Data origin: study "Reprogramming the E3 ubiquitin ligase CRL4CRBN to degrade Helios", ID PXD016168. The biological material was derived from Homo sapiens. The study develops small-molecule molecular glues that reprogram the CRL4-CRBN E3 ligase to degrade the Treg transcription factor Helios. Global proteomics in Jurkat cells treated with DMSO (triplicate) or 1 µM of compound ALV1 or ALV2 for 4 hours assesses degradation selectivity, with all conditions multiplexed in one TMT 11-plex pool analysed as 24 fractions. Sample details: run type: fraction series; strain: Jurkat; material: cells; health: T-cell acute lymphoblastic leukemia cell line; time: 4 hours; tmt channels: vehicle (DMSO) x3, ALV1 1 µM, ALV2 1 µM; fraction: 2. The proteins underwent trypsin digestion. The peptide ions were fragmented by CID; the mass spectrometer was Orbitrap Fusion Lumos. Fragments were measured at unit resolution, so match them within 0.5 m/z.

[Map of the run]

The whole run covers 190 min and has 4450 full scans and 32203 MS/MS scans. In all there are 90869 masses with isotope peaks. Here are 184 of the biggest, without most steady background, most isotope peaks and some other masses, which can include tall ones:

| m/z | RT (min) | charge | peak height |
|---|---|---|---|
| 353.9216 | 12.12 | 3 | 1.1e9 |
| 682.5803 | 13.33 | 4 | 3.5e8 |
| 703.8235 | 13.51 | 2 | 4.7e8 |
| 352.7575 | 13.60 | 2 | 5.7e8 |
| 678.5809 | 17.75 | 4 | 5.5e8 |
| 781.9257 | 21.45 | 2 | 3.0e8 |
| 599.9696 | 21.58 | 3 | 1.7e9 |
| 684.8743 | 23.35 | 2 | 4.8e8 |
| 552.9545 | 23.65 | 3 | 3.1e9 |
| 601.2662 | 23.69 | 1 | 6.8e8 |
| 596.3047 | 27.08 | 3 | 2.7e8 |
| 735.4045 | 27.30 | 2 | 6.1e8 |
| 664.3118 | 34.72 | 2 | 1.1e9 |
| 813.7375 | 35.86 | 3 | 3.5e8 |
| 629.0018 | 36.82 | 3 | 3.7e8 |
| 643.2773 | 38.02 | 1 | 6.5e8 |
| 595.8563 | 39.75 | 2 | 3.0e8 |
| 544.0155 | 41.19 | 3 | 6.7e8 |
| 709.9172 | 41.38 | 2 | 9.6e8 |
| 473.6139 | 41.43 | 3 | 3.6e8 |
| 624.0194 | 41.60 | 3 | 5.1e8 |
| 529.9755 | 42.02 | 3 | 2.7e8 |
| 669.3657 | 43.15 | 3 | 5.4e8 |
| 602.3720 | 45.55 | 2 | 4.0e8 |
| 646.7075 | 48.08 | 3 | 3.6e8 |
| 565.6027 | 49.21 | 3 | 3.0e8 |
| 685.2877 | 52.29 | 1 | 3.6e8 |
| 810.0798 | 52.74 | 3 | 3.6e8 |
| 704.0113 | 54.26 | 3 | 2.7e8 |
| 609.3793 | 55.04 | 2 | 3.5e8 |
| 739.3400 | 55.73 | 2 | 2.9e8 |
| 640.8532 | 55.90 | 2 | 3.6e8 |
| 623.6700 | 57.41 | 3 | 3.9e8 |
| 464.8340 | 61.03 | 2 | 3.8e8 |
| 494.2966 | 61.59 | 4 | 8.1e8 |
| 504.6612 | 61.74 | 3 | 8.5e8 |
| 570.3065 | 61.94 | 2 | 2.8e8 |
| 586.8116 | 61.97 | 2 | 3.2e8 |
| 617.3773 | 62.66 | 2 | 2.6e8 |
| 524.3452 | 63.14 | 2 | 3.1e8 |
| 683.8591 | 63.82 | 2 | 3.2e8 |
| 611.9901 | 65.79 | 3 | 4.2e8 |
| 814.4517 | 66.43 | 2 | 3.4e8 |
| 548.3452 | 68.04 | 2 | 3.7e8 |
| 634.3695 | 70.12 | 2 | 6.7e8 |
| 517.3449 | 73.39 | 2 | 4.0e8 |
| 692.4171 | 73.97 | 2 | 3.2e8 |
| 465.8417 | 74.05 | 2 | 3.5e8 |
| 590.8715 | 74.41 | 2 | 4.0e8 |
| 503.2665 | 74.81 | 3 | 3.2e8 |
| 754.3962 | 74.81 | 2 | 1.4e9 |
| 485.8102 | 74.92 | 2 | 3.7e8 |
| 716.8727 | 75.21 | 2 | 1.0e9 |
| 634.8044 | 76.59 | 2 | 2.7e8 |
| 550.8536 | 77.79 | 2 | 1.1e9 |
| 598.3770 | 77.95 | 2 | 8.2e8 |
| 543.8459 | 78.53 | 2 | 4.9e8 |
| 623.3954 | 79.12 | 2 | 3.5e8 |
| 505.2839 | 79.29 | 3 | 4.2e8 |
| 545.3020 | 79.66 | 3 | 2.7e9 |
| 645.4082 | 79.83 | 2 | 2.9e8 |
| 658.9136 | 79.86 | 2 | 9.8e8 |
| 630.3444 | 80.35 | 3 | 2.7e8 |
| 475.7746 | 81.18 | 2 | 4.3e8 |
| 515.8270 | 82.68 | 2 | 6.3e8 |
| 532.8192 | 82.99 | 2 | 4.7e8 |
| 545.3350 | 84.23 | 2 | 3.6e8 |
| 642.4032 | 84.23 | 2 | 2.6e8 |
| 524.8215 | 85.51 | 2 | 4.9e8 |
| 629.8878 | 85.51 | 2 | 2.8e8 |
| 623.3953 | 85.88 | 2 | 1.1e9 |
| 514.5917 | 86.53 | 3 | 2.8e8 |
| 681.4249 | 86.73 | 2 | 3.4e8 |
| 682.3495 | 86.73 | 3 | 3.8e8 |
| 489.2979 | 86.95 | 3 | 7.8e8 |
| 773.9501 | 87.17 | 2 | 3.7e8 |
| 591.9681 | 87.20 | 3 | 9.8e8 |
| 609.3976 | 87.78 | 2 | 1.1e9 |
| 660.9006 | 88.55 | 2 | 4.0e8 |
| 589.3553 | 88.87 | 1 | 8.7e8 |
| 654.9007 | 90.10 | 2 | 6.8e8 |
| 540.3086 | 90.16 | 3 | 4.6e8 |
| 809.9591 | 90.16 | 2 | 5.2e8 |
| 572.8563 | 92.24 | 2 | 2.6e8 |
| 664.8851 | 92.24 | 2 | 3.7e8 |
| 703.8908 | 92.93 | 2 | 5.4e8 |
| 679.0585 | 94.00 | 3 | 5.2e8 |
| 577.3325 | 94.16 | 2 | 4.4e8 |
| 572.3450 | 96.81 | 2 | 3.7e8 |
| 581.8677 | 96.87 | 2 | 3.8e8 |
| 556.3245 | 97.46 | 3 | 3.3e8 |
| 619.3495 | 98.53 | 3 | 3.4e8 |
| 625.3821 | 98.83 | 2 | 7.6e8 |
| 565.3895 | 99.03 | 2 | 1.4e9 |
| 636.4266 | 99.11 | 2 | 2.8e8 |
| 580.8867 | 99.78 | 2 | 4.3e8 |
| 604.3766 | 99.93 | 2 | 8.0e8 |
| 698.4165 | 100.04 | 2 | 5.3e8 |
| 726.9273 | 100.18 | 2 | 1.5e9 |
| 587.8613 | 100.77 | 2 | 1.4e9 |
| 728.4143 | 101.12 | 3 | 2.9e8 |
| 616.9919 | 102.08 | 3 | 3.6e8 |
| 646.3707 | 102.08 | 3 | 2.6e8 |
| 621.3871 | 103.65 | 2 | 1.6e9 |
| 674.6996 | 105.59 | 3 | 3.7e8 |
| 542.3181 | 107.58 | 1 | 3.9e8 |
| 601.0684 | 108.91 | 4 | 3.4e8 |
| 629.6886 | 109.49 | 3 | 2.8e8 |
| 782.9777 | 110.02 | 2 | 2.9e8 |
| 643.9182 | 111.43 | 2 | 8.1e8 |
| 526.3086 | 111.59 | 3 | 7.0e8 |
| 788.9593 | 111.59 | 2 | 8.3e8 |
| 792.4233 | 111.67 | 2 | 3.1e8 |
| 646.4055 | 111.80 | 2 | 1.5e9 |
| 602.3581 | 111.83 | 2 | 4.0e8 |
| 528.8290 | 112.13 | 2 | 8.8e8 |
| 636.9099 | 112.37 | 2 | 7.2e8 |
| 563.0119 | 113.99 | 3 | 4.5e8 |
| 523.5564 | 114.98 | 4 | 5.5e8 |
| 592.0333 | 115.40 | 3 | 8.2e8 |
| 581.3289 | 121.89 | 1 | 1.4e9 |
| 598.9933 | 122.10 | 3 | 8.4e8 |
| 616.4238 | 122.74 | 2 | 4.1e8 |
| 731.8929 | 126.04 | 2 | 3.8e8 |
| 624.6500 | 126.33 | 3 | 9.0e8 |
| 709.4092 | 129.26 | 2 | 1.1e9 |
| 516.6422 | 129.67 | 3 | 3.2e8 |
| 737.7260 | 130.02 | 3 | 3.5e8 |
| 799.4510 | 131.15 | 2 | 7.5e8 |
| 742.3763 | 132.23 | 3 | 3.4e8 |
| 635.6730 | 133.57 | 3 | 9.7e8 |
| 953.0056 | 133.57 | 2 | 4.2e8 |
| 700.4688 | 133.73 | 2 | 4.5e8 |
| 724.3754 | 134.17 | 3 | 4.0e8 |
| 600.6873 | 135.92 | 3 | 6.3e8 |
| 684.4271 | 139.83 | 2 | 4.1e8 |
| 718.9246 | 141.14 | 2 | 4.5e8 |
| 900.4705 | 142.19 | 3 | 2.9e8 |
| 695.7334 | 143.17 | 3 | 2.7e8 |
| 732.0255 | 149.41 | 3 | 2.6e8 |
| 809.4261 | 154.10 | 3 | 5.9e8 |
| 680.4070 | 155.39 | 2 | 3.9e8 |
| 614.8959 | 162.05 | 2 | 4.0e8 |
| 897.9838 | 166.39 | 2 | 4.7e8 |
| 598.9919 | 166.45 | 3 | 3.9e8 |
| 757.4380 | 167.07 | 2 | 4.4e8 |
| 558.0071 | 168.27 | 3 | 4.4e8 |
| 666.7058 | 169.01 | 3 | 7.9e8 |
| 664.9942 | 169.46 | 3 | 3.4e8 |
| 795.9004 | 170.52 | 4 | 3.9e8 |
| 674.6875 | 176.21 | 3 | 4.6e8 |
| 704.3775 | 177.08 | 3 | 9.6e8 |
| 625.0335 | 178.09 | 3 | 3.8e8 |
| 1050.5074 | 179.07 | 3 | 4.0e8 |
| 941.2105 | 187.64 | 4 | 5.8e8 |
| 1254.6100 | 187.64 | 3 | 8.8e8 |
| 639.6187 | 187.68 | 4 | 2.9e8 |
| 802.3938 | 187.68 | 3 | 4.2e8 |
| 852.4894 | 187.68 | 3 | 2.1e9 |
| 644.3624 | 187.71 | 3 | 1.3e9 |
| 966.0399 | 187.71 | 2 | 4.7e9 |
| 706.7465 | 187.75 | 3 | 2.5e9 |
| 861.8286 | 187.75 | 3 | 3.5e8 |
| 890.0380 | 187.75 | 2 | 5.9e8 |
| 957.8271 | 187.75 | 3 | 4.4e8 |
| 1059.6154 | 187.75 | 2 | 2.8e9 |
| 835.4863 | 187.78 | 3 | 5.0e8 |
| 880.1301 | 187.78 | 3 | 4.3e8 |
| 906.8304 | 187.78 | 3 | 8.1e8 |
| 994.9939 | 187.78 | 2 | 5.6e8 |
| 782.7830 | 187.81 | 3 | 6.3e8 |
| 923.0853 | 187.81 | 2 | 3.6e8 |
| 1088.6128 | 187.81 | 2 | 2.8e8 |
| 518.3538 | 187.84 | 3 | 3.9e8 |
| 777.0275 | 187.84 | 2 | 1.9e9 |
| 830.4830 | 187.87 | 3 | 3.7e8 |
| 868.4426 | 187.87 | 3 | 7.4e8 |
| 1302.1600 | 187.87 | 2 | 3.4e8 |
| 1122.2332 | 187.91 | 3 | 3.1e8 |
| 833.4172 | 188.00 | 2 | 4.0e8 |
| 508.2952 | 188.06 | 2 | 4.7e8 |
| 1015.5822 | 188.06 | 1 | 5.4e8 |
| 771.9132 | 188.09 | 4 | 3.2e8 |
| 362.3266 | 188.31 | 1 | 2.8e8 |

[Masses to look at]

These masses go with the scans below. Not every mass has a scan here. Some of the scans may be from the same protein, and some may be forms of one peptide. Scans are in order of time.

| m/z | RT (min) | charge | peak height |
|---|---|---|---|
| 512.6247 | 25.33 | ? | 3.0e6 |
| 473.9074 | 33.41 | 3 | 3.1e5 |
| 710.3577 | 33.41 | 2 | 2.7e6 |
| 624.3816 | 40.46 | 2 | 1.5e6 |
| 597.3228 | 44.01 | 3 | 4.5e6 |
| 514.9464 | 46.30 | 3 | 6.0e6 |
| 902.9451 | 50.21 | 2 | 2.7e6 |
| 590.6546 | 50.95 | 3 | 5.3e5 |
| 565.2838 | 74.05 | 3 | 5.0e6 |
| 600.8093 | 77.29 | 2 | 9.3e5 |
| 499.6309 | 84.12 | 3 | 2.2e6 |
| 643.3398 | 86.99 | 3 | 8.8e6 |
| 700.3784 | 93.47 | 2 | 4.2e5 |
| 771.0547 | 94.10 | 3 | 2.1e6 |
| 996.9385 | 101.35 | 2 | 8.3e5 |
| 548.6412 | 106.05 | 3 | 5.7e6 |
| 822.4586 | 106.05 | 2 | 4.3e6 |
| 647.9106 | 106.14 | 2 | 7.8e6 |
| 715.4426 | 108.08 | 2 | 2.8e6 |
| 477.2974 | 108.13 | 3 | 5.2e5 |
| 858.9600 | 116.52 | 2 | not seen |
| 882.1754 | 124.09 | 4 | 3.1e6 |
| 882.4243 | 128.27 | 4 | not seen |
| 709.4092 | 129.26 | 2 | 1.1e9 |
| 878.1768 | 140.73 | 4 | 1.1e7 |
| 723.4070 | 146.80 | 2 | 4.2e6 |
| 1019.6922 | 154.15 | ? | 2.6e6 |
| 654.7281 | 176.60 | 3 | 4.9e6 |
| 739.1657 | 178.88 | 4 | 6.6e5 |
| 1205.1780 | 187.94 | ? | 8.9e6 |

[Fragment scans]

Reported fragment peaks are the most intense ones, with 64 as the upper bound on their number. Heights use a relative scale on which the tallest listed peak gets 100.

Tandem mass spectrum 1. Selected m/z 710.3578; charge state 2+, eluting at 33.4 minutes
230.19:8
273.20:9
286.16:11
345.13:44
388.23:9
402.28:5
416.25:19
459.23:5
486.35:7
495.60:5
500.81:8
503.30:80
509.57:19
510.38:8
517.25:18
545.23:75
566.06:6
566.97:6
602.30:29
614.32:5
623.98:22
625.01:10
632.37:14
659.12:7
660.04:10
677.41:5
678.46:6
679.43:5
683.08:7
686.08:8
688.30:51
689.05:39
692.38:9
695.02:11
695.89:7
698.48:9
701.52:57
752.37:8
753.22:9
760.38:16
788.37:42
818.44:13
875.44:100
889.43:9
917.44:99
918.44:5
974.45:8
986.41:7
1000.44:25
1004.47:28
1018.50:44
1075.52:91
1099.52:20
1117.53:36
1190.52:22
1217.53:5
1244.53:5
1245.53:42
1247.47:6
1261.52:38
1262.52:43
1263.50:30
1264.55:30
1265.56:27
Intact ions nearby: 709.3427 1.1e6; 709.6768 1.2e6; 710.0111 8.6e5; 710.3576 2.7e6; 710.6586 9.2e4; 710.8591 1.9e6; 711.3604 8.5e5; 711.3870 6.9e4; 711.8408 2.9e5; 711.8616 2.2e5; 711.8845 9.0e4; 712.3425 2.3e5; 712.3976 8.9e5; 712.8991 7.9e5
Assignment: (tmt)-DAEGWETVQR [firm]
From: S phase cyclin A-associated protein in the endoplasmic reticulum (SCAPER, Q9BY12)
Fragment ions: 286.16 (y2-NH3), 345.13 (b1), 388.23 (a2), 402.28 (y3), 416.25 (b2), 486.35 (y4-NH3), 503.30 (y4), 517.25 (a3), 545.23 (b3), 602.30 (b4), 614.32 (y5-H2O), 632.37 (y5), 701.52 (precursor-H2O++), 760.38 (a5), 788.37 (b5), 818.44 (y6), 875.44 (y7), 889.43 (a6), 917.44 (b6), 918.44 (b6 iso1), 986.41 (y8-H2O), 1000.44 (b7-H2O), 1004.47 (y8), 1018.50 (b7), 1075.52 (y9), 1099.52 (b8-H2O), 1117.53 (b8), 1217.53 (a9), 1245.53 (b9)

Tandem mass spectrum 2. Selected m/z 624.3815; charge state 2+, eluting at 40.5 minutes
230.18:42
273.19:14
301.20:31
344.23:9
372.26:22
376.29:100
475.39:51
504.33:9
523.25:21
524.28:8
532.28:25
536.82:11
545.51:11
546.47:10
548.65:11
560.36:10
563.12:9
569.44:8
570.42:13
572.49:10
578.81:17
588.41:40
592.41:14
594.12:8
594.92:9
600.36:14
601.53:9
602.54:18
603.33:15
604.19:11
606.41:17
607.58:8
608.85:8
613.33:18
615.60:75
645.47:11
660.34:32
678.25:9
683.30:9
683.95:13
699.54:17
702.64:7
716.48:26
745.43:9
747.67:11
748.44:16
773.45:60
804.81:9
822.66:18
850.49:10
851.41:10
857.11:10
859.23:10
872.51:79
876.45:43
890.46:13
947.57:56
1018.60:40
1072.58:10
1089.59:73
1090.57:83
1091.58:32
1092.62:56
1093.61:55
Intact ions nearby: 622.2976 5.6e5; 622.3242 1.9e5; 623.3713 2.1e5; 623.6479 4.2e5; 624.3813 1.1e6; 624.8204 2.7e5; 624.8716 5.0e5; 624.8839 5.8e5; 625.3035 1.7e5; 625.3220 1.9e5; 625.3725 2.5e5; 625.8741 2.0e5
Assignment: (tmt)-AAC(cam)QLVK(tmt) [firm]
From: WD repeat-containing protein 37 (WDR37, Q9Y2I8)
Fragment ions: 273.19 (a1), 301.20 (b1), 344.23 (a2), 372.26 (b2), 376.29 (y1), 475.39 (y2), 504.33 (a3), 532.28 (b3), 570.42 (y3-H2O), 588.41 (y3), 615.60 (precursor-H2O++), 660.34 (b4), 716.48 (y4), 745.43 (a5), 773.45 (b5), 872.51 (b6), 876.45 (y5), 947.57 (y6)

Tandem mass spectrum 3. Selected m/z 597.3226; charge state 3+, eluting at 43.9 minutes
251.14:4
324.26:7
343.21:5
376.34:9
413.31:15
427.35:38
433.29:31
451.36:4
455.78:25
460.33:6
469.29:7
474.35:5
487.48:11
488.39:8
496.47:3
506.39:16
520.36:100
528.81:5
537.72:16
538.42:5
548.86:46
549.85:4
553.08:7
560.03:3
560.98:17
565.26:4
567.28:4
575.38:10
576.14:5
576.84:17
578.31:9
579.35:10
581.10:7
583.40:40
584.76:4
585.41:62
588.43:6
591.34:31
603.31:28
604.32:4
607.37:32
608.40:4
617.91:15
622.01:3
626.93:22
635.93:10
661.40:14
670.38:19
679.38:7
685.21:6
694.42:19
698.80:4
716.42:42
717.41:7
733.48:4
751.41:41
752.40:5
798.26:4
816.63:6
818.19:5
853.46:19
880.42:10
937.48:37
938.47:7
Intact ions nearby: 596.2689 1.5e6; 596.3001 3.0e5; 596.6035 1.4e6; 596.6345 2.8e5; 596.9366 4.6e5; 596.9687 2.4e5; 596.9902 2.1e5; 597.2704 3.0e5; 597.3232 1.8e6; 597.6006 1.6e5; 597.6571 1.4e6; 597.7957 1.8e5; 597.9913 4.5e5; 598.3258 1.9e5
Assignment: (tmt)-LMELHGEGSSSGK(tmt) [firm]
From: Small ribosomal subunit protein eS1 (RPS3A, P61247)
Fragment ions: 343.21 (b1), 376.34 (y1 or y6++), 427.35 (b5++), 433.29 (y2), 455.78 (b6++), 469.29 (y8++), 474.35 (b2), 520.36 (y3), 537.72 (y9++), 548.86 (b8++), 575.38 (a3), 583.40 (b9-H2O++), 585.41 (b3-H2O or y10-H2O++), 591.34 (precursor-H2O+++), 603.31 (b3), 604.32 (b3 iso1), 607.37 (y4), 608.40 (y4 iso1), 626.93 (b10-H2O++), 635.93 (b10++), 670.38 (b11-H2O++), 679.38 (b11++), 694.42 (y5), 716.42 (b4), 717.41 (b4 iso1), 751.41 (y6), 752.40 (y6 iso1), 853.46 (b5), 880.42 (y7), 937.48 (y8), 938.47 (y8 iso1)

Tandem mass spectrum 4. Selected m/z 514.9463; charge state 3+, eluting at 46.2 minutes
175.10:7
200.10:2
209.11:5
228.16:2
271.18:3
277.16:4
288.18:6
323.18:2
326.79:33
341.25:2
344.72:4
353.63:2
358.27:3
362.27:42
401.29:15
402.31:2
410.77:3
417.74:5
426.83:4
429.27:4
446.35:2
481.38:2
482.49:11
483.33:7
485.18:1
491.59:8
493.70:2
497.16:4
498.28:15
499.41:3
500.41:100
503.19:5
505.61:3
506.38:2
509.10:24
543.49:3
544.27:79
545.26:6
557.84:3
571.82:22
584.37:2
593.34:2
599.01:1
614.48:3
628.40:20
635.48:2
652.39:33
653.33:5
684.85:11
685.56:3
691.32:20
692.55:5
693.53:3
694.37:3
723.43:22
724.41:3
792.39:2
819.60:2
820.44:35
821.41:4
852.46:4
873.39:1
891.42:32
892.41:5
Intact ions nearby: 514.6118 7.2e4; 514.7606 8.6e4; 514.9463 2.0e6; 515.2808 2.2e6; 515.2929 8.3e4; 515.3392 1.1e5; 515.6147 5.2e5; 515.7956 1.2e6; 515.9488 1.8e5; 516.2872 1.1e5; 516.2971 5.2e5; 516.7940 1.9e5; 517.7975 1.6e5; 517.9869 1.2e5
Assignment: (tmt)-QADFEAHNILR [firm]
From: GMP synthase [glutamine-hydrolyzing] (GMPS, P49915)
Fragment ions: 175.10 (y1), 271.18 (y2-NH3), 288.18 (y2), 326.79 (y5++), 358.27 (b1), 362.27 (y6++), 401.29 (y3), 402.31 (y3 iso1), 410.77 (b5++), 426.83 (y7++), 429.27 (b2), 498.28 (y4-NH3), 499.41 (y4-NH3 iso1), 500.41 (y8++), 509.10 (precursor-H2O+++), 544.27 (b3), 545.26 (b3 iso1), 557.84 (y9++), 571.82 (b8++), 593.34 (y10++), 628.40 (b9++), 652.39 (y5), 653.33 (y5 iso1), 684.85 (b10++), 691.32 (b4), 723.43 (y6), 724.41 (y6 iso1), 820.44 (b5), 821.41 (b5 iso1), 852.46 (y7), 891.42 (b6), 892.41 (b6 iso1)

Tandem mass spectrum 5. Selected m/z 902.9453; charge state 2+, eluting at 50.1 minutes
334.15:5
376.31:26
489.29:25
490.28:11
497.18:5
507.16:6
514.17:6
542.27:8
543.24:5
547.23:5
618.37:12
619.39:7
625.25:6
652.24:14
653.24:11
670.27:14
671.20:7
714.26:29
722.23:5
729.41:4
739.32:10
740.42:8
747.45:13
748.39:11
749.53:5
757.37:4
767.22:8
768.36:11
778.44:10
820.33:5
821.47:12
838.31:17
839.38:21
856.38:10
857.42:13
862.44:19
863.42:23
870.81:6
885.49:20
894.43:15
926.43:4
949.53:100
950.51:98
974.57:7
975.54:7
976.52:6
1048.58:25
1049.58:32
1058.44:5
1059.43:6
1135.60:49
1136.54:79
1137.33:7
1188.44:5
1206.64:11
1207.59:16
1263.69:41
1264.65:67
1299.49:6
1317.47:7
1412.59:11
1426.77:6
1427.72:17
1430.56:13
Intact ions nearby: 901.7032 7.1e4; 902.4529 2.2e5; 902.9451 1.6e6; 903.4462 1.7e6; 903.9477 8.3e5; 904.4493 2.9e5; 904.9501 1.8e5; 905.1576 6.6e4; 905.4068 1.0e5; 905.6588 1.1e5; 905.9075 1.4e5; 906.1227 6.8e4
Assignment: YSGAYGASVSDEELK(tmt) [firm]
From: MICOS complex subunit MIC19 (CHCHD3, Q9NX63)
Fragment ions: 376.31 (y1), 489.29 (y2), 490.28 (y2 iso1), 514.17 (a5), 542.27 (b5), 618.37 (y3), 652.24 (b7-H2O), 670.27 (b7), 671.20 (b7 iso1), 739.32 (b8-H2O), 747.45 (y4), 757.37 (b8), 821.47 (y14++), 838.31 (b9-H2O), 856.38 (b9), 862.44 (y5), 926.43 (b10-NH3), 949.53 (y6), 1048.58 (y7), 1058.44 (b11), 1135.60 (y8), 1206.64 (y9), 1263.69 (y10), 1299.49 (b13-NH3), 1426.77 (y11)

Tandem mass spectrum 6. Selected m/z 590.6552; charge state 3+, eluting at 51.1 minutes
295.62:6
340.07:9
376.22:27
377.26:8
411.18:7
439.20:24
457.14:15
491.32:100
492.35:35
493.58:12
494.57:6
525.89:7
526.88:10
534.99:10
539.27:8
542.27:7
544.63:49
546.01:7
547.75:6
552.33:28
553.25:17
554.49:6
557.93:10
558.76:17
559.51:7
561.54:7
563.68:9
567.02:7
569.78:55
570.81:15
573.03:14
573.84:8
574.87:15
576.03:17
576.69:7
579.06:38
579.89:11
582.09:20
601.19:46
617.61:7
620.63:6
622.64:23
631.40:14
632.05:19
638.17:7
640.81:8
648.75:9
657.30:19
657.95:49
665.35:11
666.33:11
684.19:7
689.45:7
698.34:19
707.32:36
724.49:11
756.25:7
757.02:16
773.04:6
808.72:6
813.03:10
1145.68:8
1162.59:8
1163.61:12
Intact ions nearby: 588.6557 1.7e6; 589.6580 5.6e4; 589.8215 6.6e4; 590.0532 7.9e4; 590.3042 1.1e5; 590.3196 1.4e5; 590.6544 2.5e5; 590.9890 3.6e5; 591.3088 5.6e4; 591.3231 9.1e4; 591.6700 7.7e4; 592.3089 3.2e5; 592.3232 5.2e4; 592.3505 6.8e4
Assignment: EEVVLLTHGDSVDK(tmt) [firm]
From: GMP synthase [glutamine-hydrolyzing] (GMPS, P49915)
Fragment ions: 295.62 (y3++), 340.07 (b3-H2O), 376.22 (y1), 377.26 (y1 iso1), 439.20 (b4-H2O), 457.14 (b4), 491.32 (y2), 492.35 (y2 iso1), 544.63 (y8++), 552.33 (b5-H2O), 601.19 (y9++), 631.40 (b12-H2O++), 657.30 (y10++), 665.35 (b6-H2O), 707.32 (y11++), 1162.59 (b11-H2O)

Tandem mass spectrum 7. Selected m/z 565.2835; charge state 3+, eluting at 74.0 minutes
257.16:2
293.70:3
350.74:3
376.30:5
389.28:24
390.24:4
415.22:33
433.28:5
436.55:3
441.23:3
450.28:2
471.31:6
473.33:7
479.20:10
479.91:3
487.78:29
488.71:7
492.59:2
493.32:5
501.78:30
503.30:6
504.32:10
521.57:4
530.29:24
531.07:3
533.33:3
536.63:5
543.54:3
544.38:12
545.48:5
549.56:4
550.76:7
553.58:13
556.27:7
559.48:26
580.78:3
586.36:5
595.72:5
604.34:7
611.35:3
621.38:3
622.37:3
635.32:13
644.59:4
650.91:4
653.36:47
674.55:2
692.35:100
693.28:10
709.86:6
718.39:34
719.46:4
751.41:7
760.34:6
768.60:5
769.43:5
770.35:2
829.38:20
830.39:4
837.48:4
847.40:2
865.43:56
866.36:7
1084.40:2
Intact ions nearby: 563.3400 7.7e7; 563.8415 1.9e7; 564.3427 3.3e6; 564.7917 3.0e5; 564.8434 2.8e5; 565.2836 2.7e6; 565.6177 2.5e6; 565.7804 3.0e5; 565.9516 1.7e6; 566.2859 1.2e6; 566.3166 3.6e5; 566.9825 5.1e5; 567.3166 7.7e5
Assignment: (tmt)-C(cam)LTNFHGMDLTR [firm]
From: Small ribosomal subunit protein eS1 (RPS3A, P61247)
Fragment ions: 389.28 (y3), 415.22 (y7++), 501.78 (b6++), 503.30 (b2), 504.32 (y4), 530.29 (b7++), 559.48 (precursor-H2O+++), 586.36 (b3-H2O), 604.34 (b3), 635.32 (y5), 692.35 (y6), 693.28 (y6 iso1), 709.86 (b10++), 718.39 (b4), 719.46 (b4 iso1), 760.34 (b11++), 829.38 (y7), 830.39 (y7 iso1), 847.40 (b5-H2O), 865.43 (b5), 866.36 (b5 iso1)

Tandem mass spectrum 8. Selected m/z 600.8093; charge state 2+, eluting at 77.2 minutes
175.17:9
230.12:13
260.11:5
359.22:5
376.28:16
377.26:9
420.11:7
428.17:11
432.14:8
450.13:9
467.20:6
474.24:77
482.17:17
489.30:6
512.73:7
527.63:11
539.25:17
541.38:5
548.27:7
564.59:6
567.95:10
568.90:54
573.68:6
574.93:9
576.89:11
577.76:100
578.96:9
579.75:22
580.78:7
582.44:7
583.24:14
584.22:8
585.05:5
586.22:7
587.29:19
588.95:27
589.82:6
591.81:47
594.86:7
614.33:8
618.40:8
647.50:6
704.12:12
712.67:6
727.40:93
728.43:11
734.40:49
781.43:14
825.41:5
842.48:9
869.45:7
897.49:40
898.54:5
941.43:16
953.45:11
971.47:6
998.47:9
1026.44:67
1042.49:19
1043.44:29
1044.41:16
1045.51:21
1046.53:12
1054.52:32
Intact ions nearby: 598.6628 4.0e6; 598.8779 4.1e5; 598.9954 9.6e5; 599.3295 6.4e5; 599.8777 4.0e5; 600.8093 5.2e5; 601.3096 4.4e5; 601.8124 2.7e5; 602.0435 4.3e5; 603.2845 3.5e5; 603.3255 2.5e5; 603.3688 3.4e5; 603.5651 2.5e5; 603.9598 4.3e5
Assignment: (tmt)-T(fo)DLFYER [good]
From: PHD finger-like domain-containing protein 5A (PHF5A, Q7RTV0)
Fragment ions: 175.17 (y1), 359.22 (b1), 450.13 (y3-NH3), 467.20 (y3), 474.24 (b2), 587.29 (b3), 591.81 (precursor-H2O++), 614.33 (y4), 727.40 (y5), 728.43 (y5 iso1), 734.40 (b4), 825.41 (y6-NH3), 842.48 (y6), 869.45 (a5), 897.49 (b5), 898.54 (b5 iso1), 998.47 (a6), 1026.44 (b6)

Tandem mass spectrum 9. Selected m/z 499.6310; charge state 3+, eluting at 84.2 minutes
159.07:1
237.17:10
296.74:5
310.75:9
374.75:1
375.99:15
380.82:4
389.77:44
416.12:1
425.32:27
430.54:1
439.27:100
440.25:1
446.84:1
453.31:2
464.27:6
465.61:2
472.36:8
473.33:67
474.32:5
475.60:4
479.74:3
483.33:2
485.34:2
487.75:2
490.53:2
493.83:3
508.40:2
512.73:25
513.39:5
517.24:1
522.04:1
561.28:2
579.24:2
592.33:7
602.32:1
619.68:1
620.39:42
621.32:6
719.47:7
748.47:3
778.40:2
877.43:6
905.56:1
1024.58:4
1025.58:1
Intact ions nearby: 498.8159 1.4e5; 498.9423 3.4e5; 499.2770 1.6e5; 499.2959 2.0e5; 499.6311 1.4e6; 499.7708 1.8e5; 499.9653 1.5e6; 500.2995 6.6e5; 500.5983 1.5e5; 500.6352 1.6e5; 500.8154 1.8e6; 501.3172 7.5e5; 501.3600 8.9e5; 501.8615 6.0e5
Assignment: (tmt)-PHQWVFPK(tmt) [firm]
From: E3 ubiquitin-protein ligase RNF213 (RNF213, Q63HN8)
Fragment ions: 159.07 (imm(W)), 237.17 (y2++), 296.74 (b3++), 310.75 (y3++), 380.82 (b4-H2O++), 389.77 (b4++), 439.27 (b5++), 464.27 (b2), 473.33 (y2), 474.32 (y2 iso1), 493.83 (precursor-H2O+++), 512.73 (b6++), 592.33 (b3), 620.39 (y3), 621.32 (y3 iso1), 719.47 (y4), 778.40 (b4), 877.43 (b5), 905.56 (y5), 1024.58 (b6), 1025.58 (b6 iso1)

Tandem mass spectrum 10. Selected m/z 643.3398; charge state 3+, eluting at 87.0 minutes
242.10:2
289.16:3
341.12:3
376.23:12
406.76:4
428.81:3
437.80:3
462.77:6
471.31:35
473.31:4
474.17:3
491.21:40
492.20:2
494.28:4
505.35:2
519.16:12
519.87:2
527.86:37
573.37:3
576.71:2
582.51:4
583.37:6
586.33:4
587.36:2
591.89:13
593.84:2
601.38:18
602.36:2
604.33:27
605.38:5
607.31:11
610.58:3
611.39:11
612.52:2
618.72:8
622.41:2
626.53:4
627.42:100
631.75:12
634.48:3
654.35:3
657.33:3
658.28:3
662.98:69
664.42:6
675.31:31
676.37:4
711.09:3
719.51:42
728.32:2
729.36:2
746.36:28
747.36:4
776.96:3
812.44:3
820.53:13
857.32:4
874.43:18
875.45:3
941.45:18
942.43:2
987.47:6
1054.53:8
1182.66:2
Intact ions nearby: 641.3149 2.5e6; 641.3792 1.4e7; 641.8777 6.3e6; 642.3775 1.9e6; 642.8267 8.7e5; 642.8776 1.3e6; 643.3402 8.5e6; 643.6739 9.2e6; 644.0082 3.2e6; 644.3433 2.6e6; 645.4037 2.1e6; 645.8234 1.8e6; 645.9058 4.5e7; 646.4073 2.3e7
Assignment: (tmt)-GLSNPNELQAAIDSNR [firm]
From: AT-rich interactive domain-containing protein 3A (ARID3A, Q99856)
Fragment ions: 289.16 (y2), 376.23 (y3), 437.80 (y8++), 471.31 (b7++), 491.21 (y4), 492.20 (y4 iso1), 494.28 (y9++), 527.86 (b8++), 573.37 (a4), 586.33 (y5-H2O), 591.89 (b9++), 601.38 (b4), 602.36 (b4 iso1), 604.33 (y5), 605.38 (y5 iso1), 618.72 (b10-H2O++ or b10-NH3++), 627.42 (b10++), 657.33 (y6-H2O), 662.98 (b11++), 664.42 (y12++), 675.31 (y6), 676.37 (y6 iso1), 719.51 (b12++), 728.32 (y7-H2O), 746.36 (y7), 747.36 (y7 iso1), 776.96 (b13++), 812.44 (b6), 820.53 (b14++), 874.43 (y8), 875.45 (y8 iso1), 941.45 (b7), 942.43 (b7 iso1), 987.47 (y9), 1054.53 (b8), 1182.66 (b9)

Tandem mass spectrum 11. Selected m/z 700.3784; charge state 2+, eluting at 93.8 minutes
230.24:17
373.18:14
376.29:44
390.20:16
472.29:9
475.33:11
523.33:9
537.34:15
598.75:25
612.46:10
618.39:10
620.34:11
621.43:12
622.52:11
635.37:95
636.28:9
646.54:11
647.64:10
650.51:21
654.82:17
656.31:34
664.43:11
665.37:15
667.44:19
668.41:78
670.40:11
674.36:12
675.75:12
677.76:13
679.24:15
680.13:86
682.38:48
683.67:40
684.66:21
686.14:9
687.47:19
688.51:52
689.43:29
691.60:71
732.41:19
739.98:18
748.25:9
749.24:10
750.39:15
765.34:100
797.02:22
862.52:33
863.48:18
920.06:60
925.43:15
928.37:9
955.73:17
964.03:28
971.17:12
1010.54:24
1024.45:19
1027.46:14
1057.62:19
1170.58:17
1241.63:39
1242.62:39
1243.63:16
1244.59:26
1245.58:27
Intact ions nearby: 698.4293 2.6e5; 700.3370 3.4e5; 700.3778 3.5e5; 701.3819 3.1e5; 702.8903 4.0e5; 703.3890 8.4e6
Assignment: (tmt)-C(cam)FLDC(cam)VK(tmt) [firm]
From: Mitochondrial import inner membrane translocase subunit Tim9 (TIMM9, Q9Y5J7)
Fragment ions: 376.29 (y1), 390.20 (b1), 475.33 (y2), 537.34 (b2), 618.39 (y3-NH3), 635.37 (y3), 636.28 (y3 iso1), 691.60 (precursor-H2O++), 732.41 (y4-H2O), 750.39 (y4), 765.34 (b4), 863.48 (y5), 925.43 (b5), 1010.54 (y6), 1024.45 (b6)

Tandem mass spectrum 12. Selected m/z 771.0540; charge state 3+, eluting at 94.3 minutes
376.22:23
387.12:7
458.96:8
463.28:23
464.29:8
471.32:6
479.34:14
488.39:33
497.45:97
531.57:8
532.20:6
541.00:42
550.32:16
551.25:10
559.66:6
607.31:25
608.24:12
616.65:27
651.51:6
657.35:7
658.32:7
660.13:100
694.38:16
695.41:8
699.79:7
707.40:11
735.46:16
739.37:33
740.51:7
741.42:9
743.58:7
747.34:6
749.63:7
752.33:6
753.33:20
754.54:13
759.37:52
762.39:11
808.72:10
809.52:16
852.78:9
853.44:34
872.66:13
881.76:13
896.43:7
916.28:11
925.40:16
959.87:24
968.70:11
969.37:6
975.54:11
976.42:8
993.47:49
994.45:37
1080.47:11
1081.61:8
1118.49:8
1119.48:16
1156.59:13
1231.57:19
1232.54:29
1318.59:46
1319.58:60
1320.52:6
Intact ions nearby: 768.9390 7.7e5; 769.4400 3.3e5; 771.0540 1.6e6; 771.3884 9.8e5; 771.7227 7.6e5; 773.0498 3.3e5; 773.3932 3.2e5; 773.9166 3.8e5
Assignment: (tmt)-LQWDGSSDLSPSDSGSSK(tmt) [firm]
From: Ataxin-7-like protein 3 (ATXN7L3, Q14CW9)
Fragment ions: 376.22 (y1), 463.28 (y2), 464.29 (y2 iso1), 471.32 (b2), 497.45 (y8++), 541.00 (y9++), 550.32 (y3), 607.31 (y4), 608.24 (y4 iso1), 616.65 (b9++), 657.35 (b3), 660.13 (b10++), 694.38 (y5), 695.41 (y5 iso1), 752.33 (b12++), 809.52 (b13++ or y6), 852.78 (b14++), 881.76 (b15++), 896.43 (y7), 925.40 (b16++), 968.70 (b17++), 975.54 (y8-H2O or a7), 993.47 (y8), 994.45 (y8 iso1), 1080.47 (y9), 1081.61 (y9 iso1), 1118.49 (b8), 1231.57 (b9), 1318.59 (b10)

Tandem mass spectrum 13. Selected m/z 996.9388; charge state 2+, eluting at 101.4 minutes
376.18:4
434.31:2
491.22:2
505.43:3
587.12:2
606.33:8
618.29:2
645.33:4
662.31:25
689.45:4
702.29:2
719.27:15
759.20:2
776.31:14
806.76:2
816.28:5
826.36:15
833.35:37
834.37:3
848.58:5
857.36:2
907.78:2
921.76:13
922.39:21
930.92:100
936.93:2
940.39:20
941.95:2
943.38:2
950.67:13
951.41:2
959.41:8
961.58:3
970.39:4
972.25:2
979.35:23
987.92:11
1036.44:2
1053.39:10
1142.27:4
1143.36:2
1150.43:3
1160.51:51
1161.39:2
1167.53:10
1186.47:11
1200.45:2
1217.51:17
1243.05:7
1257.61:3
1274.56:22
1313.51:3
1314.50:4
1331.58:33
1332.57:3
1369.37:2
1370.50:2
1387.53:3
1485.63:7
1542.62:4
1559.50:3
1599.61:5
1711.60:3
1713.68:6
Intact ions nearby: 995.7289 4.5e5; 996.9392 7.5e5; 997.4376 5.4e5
Assignment: (tmt)-GFGDGYNGYGGGPGGGNFGG [firm]
From: Heterogeneous nuclear ribonucleoproteins A2/B1 (HNRNPA2B1, P22626)
Fragment ions: 376.18 (y4-H2O), 434.31 (b2), 606.33 (b4), 662.31 (y8), 702.29 (y9-NH3), 719.27 (y9), 776.31 (y10), 816.28 (y11-NH3), 826.36 (b6), 833.35 (y11), 834.37 (y11 iso1), 922.39 (b7-H2O), 940.39 (b7), 979.35 (b8-H2O or y12-NH3), 987.92 (precursor-H2O++), 1036.44 (y13-NH3), 1053.39 (y13), 1150.43 (y14-NH3), 1160.51 (b9), 1161.39 (b9 iso1), 1167.53 (y14), 1200.45 (b10-NH3), 1217.51 (b10), 1257.61 (b11-NH3), 1274.56 (b11), 1314.50 (b12-NH3), 1331.58 (b12), 1332.57 (b12 iso1), 1370.50 (y16-NH3), 1387.53 (y16), 1485.63 (b14), 1542.62 (b15), 1559.50 (y18), 1599.61 (b16), 1713.68 (b17)

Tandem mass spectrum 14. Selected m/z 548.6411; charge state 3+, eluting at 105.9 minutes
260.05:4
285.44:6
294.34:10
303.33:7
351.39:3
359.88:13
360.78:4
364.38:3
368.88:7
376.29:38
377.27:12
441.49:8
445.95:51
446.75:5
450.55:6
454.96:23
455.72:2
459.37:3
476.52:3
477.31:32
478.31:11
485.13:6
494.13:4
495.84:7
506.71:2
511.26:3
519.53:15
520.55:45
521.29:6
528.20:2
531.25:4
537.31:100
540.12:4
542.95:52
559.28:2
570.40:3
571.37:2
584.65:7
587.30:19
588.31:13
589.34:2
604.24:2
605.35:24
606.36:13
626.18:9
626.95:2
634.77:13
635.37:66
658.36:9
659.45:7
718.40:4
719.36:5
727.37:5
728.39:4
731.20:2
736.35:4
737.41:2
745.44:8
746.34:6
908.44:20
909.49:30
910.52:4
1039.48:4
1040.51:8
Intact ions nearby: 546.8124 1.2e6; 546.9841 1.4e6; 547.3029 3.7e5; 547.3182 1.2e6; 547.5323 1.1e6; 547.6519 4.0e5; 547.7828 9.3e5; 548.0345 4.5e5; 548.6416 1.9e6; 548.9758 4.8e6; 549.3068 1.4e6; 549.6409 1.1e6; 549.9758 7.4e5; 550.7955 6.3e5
Assignment: (tmt)-DTLVSYMQTK(tmt) [firm]
From: E3 ubiquitin-protein ligase RNF213 (RNF213, Q63HN8)
Fragment ions: 376.29 (y1), 377.27 (y1 iso1), 445.95 (b6-H2O++), 454.96 (b6++), 459.37 (y2-H2O), 477.31 (y2), 478.31 (y2 iso1), 511.26 (b7-H2O++), 520.55 (b7++), 531.25 (a3), 542.95 (precursor-H2O+++), 559.28 (b3), 587.30 (y3-H2O), 605.35 (y3), 634.77 (b9++), 658.36 (b4), 718.40 (y4-H2O), 719.36 (y4-NH3), 727.37 (b5-H2O), 736.35 (y4), 745.44 (b5), 908.44 (b6), 1039.48 (b7)

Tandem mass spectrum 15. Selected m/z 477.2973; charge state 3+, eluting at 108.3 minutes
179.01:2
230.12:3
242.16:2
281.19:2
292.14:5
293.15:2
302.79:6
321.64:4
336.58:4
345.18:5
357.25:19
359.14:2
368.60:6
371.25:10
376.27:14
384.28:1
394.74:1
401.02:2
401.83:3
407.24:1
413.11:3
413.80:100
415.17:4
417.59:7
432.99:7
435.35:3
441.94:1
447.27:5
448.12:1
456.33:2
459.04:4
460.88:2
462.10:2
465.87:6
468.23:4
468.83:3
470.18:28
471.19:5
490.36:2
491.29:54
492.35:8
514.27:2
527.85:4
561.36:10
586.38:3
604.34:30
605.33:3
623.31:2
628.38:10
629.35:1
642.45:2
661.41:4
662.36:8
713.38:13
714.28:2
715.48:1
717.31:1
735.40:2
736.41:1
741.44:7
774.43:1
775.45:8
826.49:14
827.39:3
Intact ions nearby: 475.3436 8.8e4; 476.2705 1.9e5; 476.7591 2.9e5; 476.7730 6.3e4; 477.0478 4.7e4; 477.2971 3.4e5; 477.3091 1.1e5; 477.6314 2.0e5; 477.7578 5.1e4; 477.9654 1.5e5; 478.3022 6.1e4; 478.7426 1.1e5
Assignment: (tmt)-NAVQALIDK(tmt) [firm]
From: DGAT1/2-independent enzyme synthesizing storage lipids (TMEM68, Q96MH6)
Fragment ions: 321.64 (b4++), 357.25 (b5++), 376.27 (y1), 413.80 (b6++), 415.17 (b2), 470.18 (b7++), 491.29 (y2), 492.35 (y2 iso1), 514.27 (b3), 527.85 (b8++), 586.38 (y3-H2O), 604.34 (y3), 605.33 (y3 iso1), 642.45 (b4), 713.38 (b5), 714.28 (b5 iso1), 826.49 (b6), 827.39 (b6 iso1)

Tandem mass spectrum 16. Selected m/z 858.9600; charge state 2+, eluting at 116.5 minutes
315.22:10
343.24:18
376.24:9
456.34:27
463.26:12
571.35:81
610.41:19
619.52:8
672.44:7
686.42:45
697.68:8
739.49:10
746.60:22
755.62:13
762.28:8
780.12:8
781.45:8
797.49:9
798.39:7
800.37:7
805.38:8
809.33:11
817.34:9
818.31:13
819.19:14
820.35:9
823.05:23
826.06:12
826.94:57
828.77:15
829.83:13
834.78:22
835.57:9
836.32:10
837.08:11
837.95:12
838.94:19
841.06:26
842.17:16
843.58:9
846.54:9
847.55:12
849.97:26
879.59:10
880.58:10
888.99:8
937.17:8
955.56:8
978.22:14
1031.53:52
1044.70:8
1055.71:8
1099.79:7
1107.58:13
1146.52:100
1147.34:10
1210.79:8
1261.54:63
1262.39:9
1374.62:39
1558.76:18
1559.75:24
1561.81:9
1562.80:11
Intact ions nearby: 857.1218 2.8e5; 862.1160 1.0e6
Assignment: (tmt)-IIN(deam)DYEEFSK(tmt) [firm]
From: Caspase-8 (CASP8, Q14790)
Fragment ions: 315.22 (a1), 343.24 (b1), 376.24 (y1), 456.34 (b2), 463.26 (y2), 571.35 (b3), 610.41 (y3), 686.42 (b4), 739.49 (y4), 849.97 (precursor-H2O++), 1031.53 (y6), 1107.58 (b7), 1146.52 (y7), 1147.34 (y7 iso1), 1261.54 (y8), 1262.39 (y8 iso1), 1374.62 (y9)

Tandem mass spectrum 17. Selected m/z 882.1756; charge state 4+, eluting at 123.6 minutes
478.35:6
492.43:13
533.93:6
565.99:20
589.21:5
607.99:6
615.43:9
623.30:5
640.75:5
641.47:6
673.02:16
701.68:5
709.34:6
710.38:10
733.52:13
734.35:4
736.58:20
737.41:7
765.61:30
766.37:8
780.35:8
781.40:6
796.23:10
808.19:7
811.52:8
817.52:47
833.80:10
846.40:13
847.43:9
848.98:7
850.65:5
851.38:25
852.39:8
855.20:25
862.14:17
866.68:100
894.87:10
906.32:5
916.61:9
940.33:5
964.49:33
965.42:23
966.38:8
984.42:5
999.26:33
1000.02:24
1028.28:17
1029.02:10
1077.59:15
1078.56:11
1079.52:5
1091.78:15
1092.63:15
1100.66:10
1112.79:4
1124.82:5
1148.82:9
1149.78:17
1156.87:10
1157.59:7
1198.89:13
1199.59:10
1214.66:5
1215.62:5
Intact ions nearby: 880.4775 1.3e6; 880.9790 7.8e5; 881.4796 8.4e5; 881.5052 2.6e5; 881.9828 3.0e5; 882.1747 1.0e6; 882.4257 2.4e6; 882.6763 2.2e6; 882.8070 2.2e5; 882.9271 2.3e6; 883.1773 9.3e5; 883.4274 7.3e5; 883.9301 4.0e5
Assignment: (tmt)-EVLC(cam)DHM(ox)VDGQPLAEDSGLHIIAAC(cam)NPYR [firm]
From: E3 ubiquitin-protein ligase RNF213 (RNF213, Q63HN8)
Fragment ions: 492.43 (b6++), 565.99 (b7++), 607.99 (y10++), 615.43 (b8++), 673.02 (b9++), 709.34 (y5), 736.58 (y13++), 765.61 (b11++), 780.35 (y6), 817.52 (b20+++), 846.40 (b5), 847.43 (b5 iso1), 851.38 (y7), 852.39 (y7 iso1), 964.49 (y8), 965.42 (y8 iso1), 999.26 (y18++), 1028.28 (b16++), 1077.59 (y9), 1078.56 (y9 iso1), 1091.78 (y20++), 1156.87 (b19++), 1198.89 (y22++), 1214.66 (y10)

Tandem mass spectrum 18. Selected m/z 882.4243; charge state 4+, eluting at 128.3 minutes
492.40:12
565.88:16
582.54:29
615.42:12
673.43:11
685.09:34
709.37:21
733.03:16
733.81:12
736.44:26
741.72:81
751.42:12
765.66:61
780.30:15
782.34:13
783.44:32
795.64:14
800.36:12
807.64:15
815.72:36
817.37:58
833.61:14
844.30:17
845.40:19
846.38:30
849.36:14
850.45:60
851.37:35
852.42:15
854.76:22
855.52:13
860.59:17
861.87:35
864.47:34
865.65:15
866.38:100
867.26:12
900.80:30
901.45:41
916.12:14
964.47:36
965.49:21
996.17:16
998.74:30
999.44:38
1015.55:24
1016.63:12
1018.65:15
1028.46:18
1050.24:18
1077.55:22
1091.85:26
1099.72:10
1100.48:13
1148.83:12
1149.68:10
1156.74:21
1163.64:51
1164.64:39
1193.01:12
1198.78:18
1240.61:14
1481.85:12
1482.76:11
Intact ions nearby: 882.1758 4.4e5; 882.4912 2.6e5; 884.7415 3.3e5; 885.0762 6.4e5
Assignment: (tmt)-EVLC(cam)DHM(ox)VDGQPLAEDSGLHIIAAC(cam)NPYR selected as M+1 [fair]; (tmt)-EVLC(cam)DHM(ox)VDGQ(deam)PLAEDSGLHIIAAC(cam)NPYR [speculative]
Deamidation and a 13C precursor both add about 1 Da.
From: E3 ubiquitin-protein ligase RNF213 (RNF213, Q63HN8)
Fragment ions (first sequence): 492.40 (b6++), 565.88 (b7++), 615.42 (b8++), 709.37 (y5), 736.44 (y13++), 765.66 (b11++), 780.30 (y6), 817.37 (b20+++), 846.38 (b5), 964.47 (y8), 999.44 (y18++), 1028.46 (b16++), 1077.55 (y9), 1091.85 (y20++), 1100.48 (b18++), 1156.74 (b19++), 1198.78 (y22++)

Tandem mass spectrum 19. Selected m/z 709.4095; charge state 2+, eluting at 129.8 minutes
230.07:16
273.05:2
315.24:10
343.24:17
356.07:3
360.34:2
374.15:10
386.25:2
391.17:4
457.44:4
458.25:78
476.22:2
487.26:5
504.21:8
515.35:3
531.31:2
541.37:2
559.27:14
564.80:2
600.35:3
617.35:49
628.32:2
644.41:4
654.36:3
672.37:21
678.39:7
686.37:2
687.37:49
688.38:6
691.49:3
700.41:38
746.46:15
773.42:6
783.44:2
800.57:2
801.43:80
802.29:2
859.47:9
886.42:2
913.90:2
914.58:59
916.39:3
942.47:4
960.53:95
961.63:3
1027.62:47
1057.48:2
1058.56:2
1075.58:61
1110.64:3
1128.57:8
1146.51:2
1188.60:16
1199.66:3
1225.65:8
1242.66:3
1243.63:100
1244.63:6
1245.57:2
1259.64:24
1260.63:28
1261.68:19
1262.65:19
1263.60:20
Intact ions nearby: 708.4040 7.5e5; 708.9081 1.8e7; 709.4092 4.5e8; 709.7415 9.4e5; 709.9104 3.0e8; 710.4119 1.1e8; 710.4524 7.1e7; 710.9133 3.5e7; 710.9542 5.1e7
Assignment: (tmt)-IDTIEIITDR [firm]
From: Heterogeneous nuclear ribonucleoproteins A2/B1 (HNRNPA2B1, P22626)
Fragment ions: 273.05 (y2-NH3), 315.24 (a1), 343.24 (b1), 374.15 (y3-NH3 or y6++), 391.17 (y3), 458.25 (b2), 487.26 (y4-NH3), 504.21 (y4), 531.31 (a3), 541.37 (b3-H2O), 559.27 (b3), 600.35 (y5-NH3), 617.35 (y5), 644.41 (a4), 654.36 (b4-H2O), 672.37 (b4), 700.41 (precursor-H2O++), 746.46 (y6), 773.42 (a5), 783.44 (b5-H2O), 801.43 (b5), 802.29 (b5 iso1), 859.47 (y7), 914.58 (b6), 942.47 (y8-H2O), 960.53 (y8), 961.63 (y8 iso1), 1027.62 (b7), 1058.56 (y9-NH3), 1075.58 (y9), 1110.64 (b8-H2O), 1128.57 (b8), 1225.65 (b9-H2O), 1243.63 (b9), 1244.63 (b9 iso1)

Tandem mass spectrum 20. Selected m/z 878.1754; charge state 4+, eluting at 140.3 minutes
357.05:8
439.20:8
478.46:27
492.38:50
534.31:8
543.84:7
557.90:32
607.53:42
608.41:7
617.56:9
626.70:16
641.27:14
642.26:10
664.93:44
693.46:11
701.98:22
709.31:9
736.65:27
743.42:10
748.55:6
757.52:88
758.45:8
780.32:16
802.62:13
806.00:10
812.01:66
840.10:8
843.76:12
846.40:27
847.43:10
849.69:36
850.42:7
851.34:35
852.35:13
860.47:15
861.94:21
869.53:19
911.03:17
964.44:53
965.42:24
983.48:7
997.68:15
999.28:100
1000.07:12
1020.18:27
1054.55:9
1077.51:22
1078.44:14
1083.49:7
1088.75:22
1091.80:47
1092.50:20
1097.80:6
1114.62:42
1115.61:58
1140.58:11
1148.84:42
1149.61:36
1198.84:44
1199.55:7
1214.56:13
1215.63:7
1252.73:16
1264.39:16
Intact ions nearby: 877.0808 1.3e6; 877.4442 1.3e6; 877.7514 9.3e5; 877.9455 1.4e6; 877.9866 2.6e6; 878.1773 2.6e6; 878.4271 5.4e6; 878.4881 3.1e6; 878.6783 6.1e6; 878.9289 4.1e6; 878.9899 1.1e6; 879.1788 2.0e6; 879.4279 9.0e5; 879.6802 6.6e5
Against scan 17, this peptide measures about 16.00 Da lighter. The peaks in common include that scan's y6, y7, y8, y9, y10, y13++, y18++ and y22++. Moved by the same mass, divided by the ion's charge: that scan's b7++ to 557.90, b8++ to 607.53, b9++ to 664.93, b11++ to 757.52, b16++ to 1020.18.
Assignment: (tmt)-EVLC(cam)DHMVDGQPLAEDSGLHIIAAC(cam)NPYR [firm]
From: E3 ubiquitin-protein ligase RNF213 (RNF213, Q63HN8)
Fragment ions: 492.38 (b6++), 557.90 (b7++), 607.53 (b8++), 664.93 (b9++), 693.46 (b10++), 709.31 (y5), 736.65 (y13++), 757.52 (b11++), 780.32 (y6), 812.01 (b20+++), 846.40 (b5), 847.43 (b5 iso1), 849.69 (b21+++), 851.34 (y7), 852.35 (y7 iso1), 911.03 (b23+++), 964.44 (y8), 983.48 (b6), 999.28 (y18++), 1020.18 (b16++), 1077.51 (y9), 1078.44 (y9 iso1), 1092.50 (b18++), 1114.62 (b7), 1148.84 (b19++ or y21++), 1198.84 (y22++), 1214.56 (y10), 1215.63 (y10 iso1)

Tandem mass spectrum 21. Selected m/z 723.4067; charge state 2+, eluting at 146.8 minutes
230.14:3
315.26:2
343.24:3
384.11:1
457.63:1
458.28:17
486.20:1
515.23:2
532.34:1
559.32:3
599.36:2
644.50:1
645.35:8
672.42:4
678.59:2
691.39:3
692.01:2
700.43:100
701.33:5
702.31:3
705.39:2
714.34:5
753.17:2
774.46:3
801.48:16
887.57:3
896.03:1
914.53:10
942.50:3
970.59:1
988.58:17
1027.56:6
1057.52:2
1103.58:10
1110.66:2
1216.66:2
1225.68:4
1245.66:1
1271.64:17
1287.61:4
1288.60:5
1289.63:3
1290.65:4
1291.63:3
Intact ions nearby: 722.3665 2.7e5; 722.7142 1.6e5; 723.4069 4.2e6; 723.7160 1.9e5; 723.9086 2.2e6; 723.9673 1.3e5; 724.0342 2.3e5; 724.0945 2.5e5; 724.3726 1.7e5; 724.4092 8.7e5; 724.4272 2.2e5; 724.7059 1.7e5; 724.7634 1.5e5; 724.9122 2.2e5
Against scan 19, this peptide measures about 27.99 Da heavier. Shared peaks include scan 19's b1, b2, b3, b4, b5, b6 and b7. Moved by the same mass: that scan's b9 to 1271.64, y4 to 532.34, y5 to 645.35, y6 to 774.46, y7 to 887.57.
Assignment: (tmt)-IDTIEIIT(fo)DR [fair]
From: Heterogeneous nuclear ribonucleoproteins A2/B1 (HNRNPA2B1, P22626), if the peptide is right
Fragment ions: 315.26 (a1), 343.24 (b1), 458.28 (b2), 532.34 (y4), 559.32 (b3), 645.35 (y5), 672.42 (b4), 714.34 (precursor-H2O++), 774.46 (y6), 801.48 (b5), 887.57 (y7), 914.53 (b6), 988.58 (y8), 1027.56 (b7), 1103.58 (y9), 1271.64 (b9)

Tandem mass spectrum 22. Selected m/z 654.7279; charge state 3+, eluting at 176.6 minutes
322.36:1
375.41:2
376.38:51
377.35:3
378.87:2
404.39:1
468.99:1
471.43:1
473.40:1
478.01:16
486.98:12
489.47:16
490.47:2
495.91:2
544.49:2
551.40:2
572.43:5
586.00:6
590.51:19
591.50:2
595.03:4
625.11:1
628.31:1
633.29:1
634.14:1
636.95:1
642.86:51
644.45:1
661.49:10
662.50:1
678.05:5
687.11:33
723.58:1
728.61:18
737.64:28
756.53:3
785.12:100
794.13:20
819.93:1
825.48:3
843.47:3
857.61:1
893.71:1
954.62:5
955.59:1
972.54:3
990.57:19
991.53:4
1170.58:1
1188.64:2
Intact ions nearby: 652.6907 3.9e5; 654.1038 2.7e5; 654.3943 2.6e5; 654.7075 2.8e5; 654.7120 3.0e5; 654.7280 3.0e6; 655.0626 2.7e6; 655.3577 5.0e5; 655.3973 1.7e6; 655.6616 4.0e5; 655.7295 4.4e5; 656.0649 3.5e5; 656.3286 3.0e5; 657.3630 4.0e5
Assignment: (tmt)-LQTPSSFPTLATLK(tmt) [firm]
From: CST complex subunit CTC1 (CTC1, Q2NKJ3)
Fragment ions: 376.38 (y1), 377.35 (y1 iso1), 478.01 (y7-H2O++), 486.98 (y7++ or b7-H2O++), 489.47 (y2), 490.47 (y2 iso1), 586.00 (b9-H2O++), 590.51 (y3), 591.50 (y3 iso1), 642.86 (b10-H2O++), 661.49 (y4), 662.50 (y4 iso1), 678.05 (b11-H2O++), 687.11 (b11++), 728.61 (b12-H2O++ or a5), 737.64 (b12++ or y12-H2O++), 756.53 (b5), 785.12 (b13-H2O++), 794.13 (b13++), 825.48 (b6-H2O), 843.47 (b6), 954.62 (y7-H2O), 955.59 (y7-H2O iso1), 990.57 (b7), 991.53 (b7 iso1)

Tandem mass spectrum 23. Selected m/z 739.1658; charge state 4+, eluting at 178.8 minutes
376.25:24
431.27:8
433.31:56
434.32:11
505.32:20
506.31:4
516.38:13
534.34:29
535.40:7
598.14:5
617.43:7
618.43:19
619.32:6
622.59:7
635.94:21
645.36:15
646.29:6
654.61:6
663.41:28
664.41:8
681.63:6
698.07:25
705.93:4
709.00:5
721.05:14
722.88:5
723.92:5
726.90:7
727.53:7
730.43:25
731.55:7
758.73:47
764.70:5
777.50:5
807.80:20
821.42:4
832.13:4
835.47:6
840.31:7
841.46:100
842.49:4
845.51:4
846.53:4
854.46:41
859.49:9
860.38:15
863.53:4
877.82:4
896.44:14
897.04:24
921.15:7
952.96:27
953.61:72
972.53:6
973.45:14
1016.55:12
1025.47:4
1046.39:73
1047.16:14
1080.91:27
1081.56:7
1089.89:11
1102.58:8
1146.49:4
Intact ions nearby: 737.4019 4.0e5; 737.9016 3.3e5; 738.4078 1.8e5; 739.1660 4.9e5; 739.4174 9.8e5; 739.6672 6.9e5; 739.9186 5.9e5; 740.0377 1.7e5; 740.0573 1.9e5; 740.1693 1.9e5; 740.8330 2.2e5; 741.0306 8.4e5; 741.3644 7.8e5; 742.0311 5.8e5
Assignment: (tmt)-TQPVVLGTASADHTALLWSIETGK(tmt) [firm]
From: WD repeat-containing protein 37 (WDR37, Q9Y2I8)
Fragment ions: 376.25 (y1), 431.27 (a2), 433.31 (y2), 434.32 (y2 iso1), 516.38 (y3-H2O), 534.34 (y3), 535.40 (y3 iso1), 645.36 (y4-H2O), 646.29 (y4-H2O iso1), 663.41 (y4), 664.41 (y4 iso1), 845.51 (y6-H2O), 863.53 (y6), 952.96 (b17++), 1046.39 (b18++), 1089.89 (b19++)

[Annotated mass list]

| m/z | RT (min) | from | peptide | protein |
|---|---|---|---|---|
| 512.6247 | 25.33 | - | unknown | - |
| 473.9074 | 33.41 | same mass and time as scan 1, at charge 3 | (tmt)-DAEGWETVQR | SCAPER |
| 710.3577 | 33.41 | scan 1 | (tmt)-DAEGWETVQR | SCAPER |
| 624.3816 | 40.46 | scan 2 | (tmt)-AAC(cam)QLVK(tmt) | WDR37 |
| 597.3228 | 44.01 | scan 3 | (tmt)-LMELHGEGSSSGK(tmt) | RPS3A |
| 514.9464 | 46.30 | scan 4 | (tmt)-QADFEAHNILR | GMPS |
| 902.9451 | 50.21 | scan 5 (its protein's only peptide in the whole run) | YSGAYGASVSDEELK(tmt) | CHCHD3 (rests on one peptide) |
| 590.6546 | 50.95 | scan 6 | EEVVLLTHGDSVDK(tmt) | GMPS |
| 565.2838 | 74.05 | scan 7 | (tmt)-C(cam)LTNFHGMDLTR | RPS3A |
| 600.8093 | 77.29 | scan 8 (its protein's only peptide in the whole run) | (tmt)-T(fo)DLFYER | PHF5A (rests on one peptide) |
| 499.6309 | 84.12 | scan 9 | (tmt)-PHQWVFPK(tmt) | RNF213 |
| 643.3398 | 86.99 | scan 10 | (tmt)-GLSNPNELQAAIDSNR | ARID3A |
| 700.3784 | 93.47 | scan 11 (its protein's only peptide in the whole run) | (tmt)-C(cam)FLDC(cam)VK(tmt) | TIMM9 (rests on one peptide) |
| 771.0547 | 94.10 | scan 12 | (tmt)-LQWDGSSDLSPSDSGSSK(tmt) | ATXN7L3 |
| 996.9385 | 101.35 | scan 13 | (tmt)-GFGDGYNGYGGGPGGGNFGG | HNRNPA2B1 |
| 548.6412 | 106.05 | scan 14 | (tmt)-DTLVSYMQTK(tmt) | RNF213 |
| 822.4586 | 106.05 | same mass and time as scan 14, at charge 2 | (tmt)-DTLVSYMQTK(tmt) | RNF213 |
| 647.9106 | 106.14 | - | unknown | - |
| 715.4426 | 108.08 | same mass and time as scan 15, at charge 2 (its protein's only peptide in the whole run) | (tmt)-NAVQALIDK(tmt) | TMEM68 (rests on one peptide) |
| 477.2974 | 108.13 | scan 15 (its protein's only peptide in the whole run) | (tmt)-NAVQALIDK(tmt) | TMEM68 (rests on one peptide) |
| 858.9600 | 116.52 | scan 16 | (tmt)-IIN(deam)DYEEFSK(tmt) | CASP8 |
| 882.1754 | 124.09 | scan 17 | (tmt)-EVLC(cam)DHM(ox)VDGQPLAEDSGLHIIAAC(cam)NPYR | RNF213 |
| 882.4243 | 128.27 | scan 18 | (tmt)-EVLC(cam)DHM(ox)VDGQPLAEDSGLHIIAAC(cam)NPYR selected as M+1 (uncertain) | RNF213 |
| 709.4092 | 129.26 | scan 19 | (tmt)-IDTIEIITDR | HNRNPA2B1 |
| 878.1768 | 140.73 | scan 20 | (tmt)-EVLC(cam)DHMVDGQPLAEDSGLHIIAAC(cam)NPYR | RNF213 |
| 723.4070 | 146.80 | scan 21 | (tmt)-IDTIEIIT(fo)DR (uncertain) | HNRNPA2B1, if the peptide is right |
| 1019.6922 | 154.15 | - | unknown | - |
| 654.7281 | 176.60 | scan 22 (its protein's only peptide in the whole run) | (tmt)-LQTPSSFPTLATLK(tmt) | CTC1 (rests on one peptide) |
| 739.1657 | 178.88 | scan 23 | (tmt)-TQPVVLGTASADHTALLWSIETGK(tmt) | WDR37 |
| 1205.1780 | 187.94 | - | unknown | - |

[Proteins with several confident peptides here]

- Scans 2 and 23: 2 peptides of WD repeat-containing protein 37 (WDR37, Q9Y2I8). These scans cover residues 144-150 and 167-190 of its 494 residues.
- Scans 3 and 7: 2 peptides of Small ribosomal subunit protein eS1 (RPS3A, P61247). These scans cover residues 96-107 and 228-240 of its 264 residues.
- Scans 4 and 6: 2 peptides of GMP synthase [glutamine-hydrolyzing] (GMPS, P49915). These scans cover residues 146-159 and 590-600 of its 693 residues.
- Scans 9, 14, 17, 18 and 20: 3 peptides of E3 ubiquitin-protein ligase RNF213 (RNF213, Q63HN8). These scans cover residues 2500-2528, 4301-4308 and 5160-5169 of its 5207 residues.
- Scans 13 and 19: 2 peptides of Heterogeneous nuclear ribonucleoproteins A2/B1 (HNRNPA2B1, P22626). These scans cover residues 138-147 and 239-258 of its 353 residues. Scan 21 may belong here too.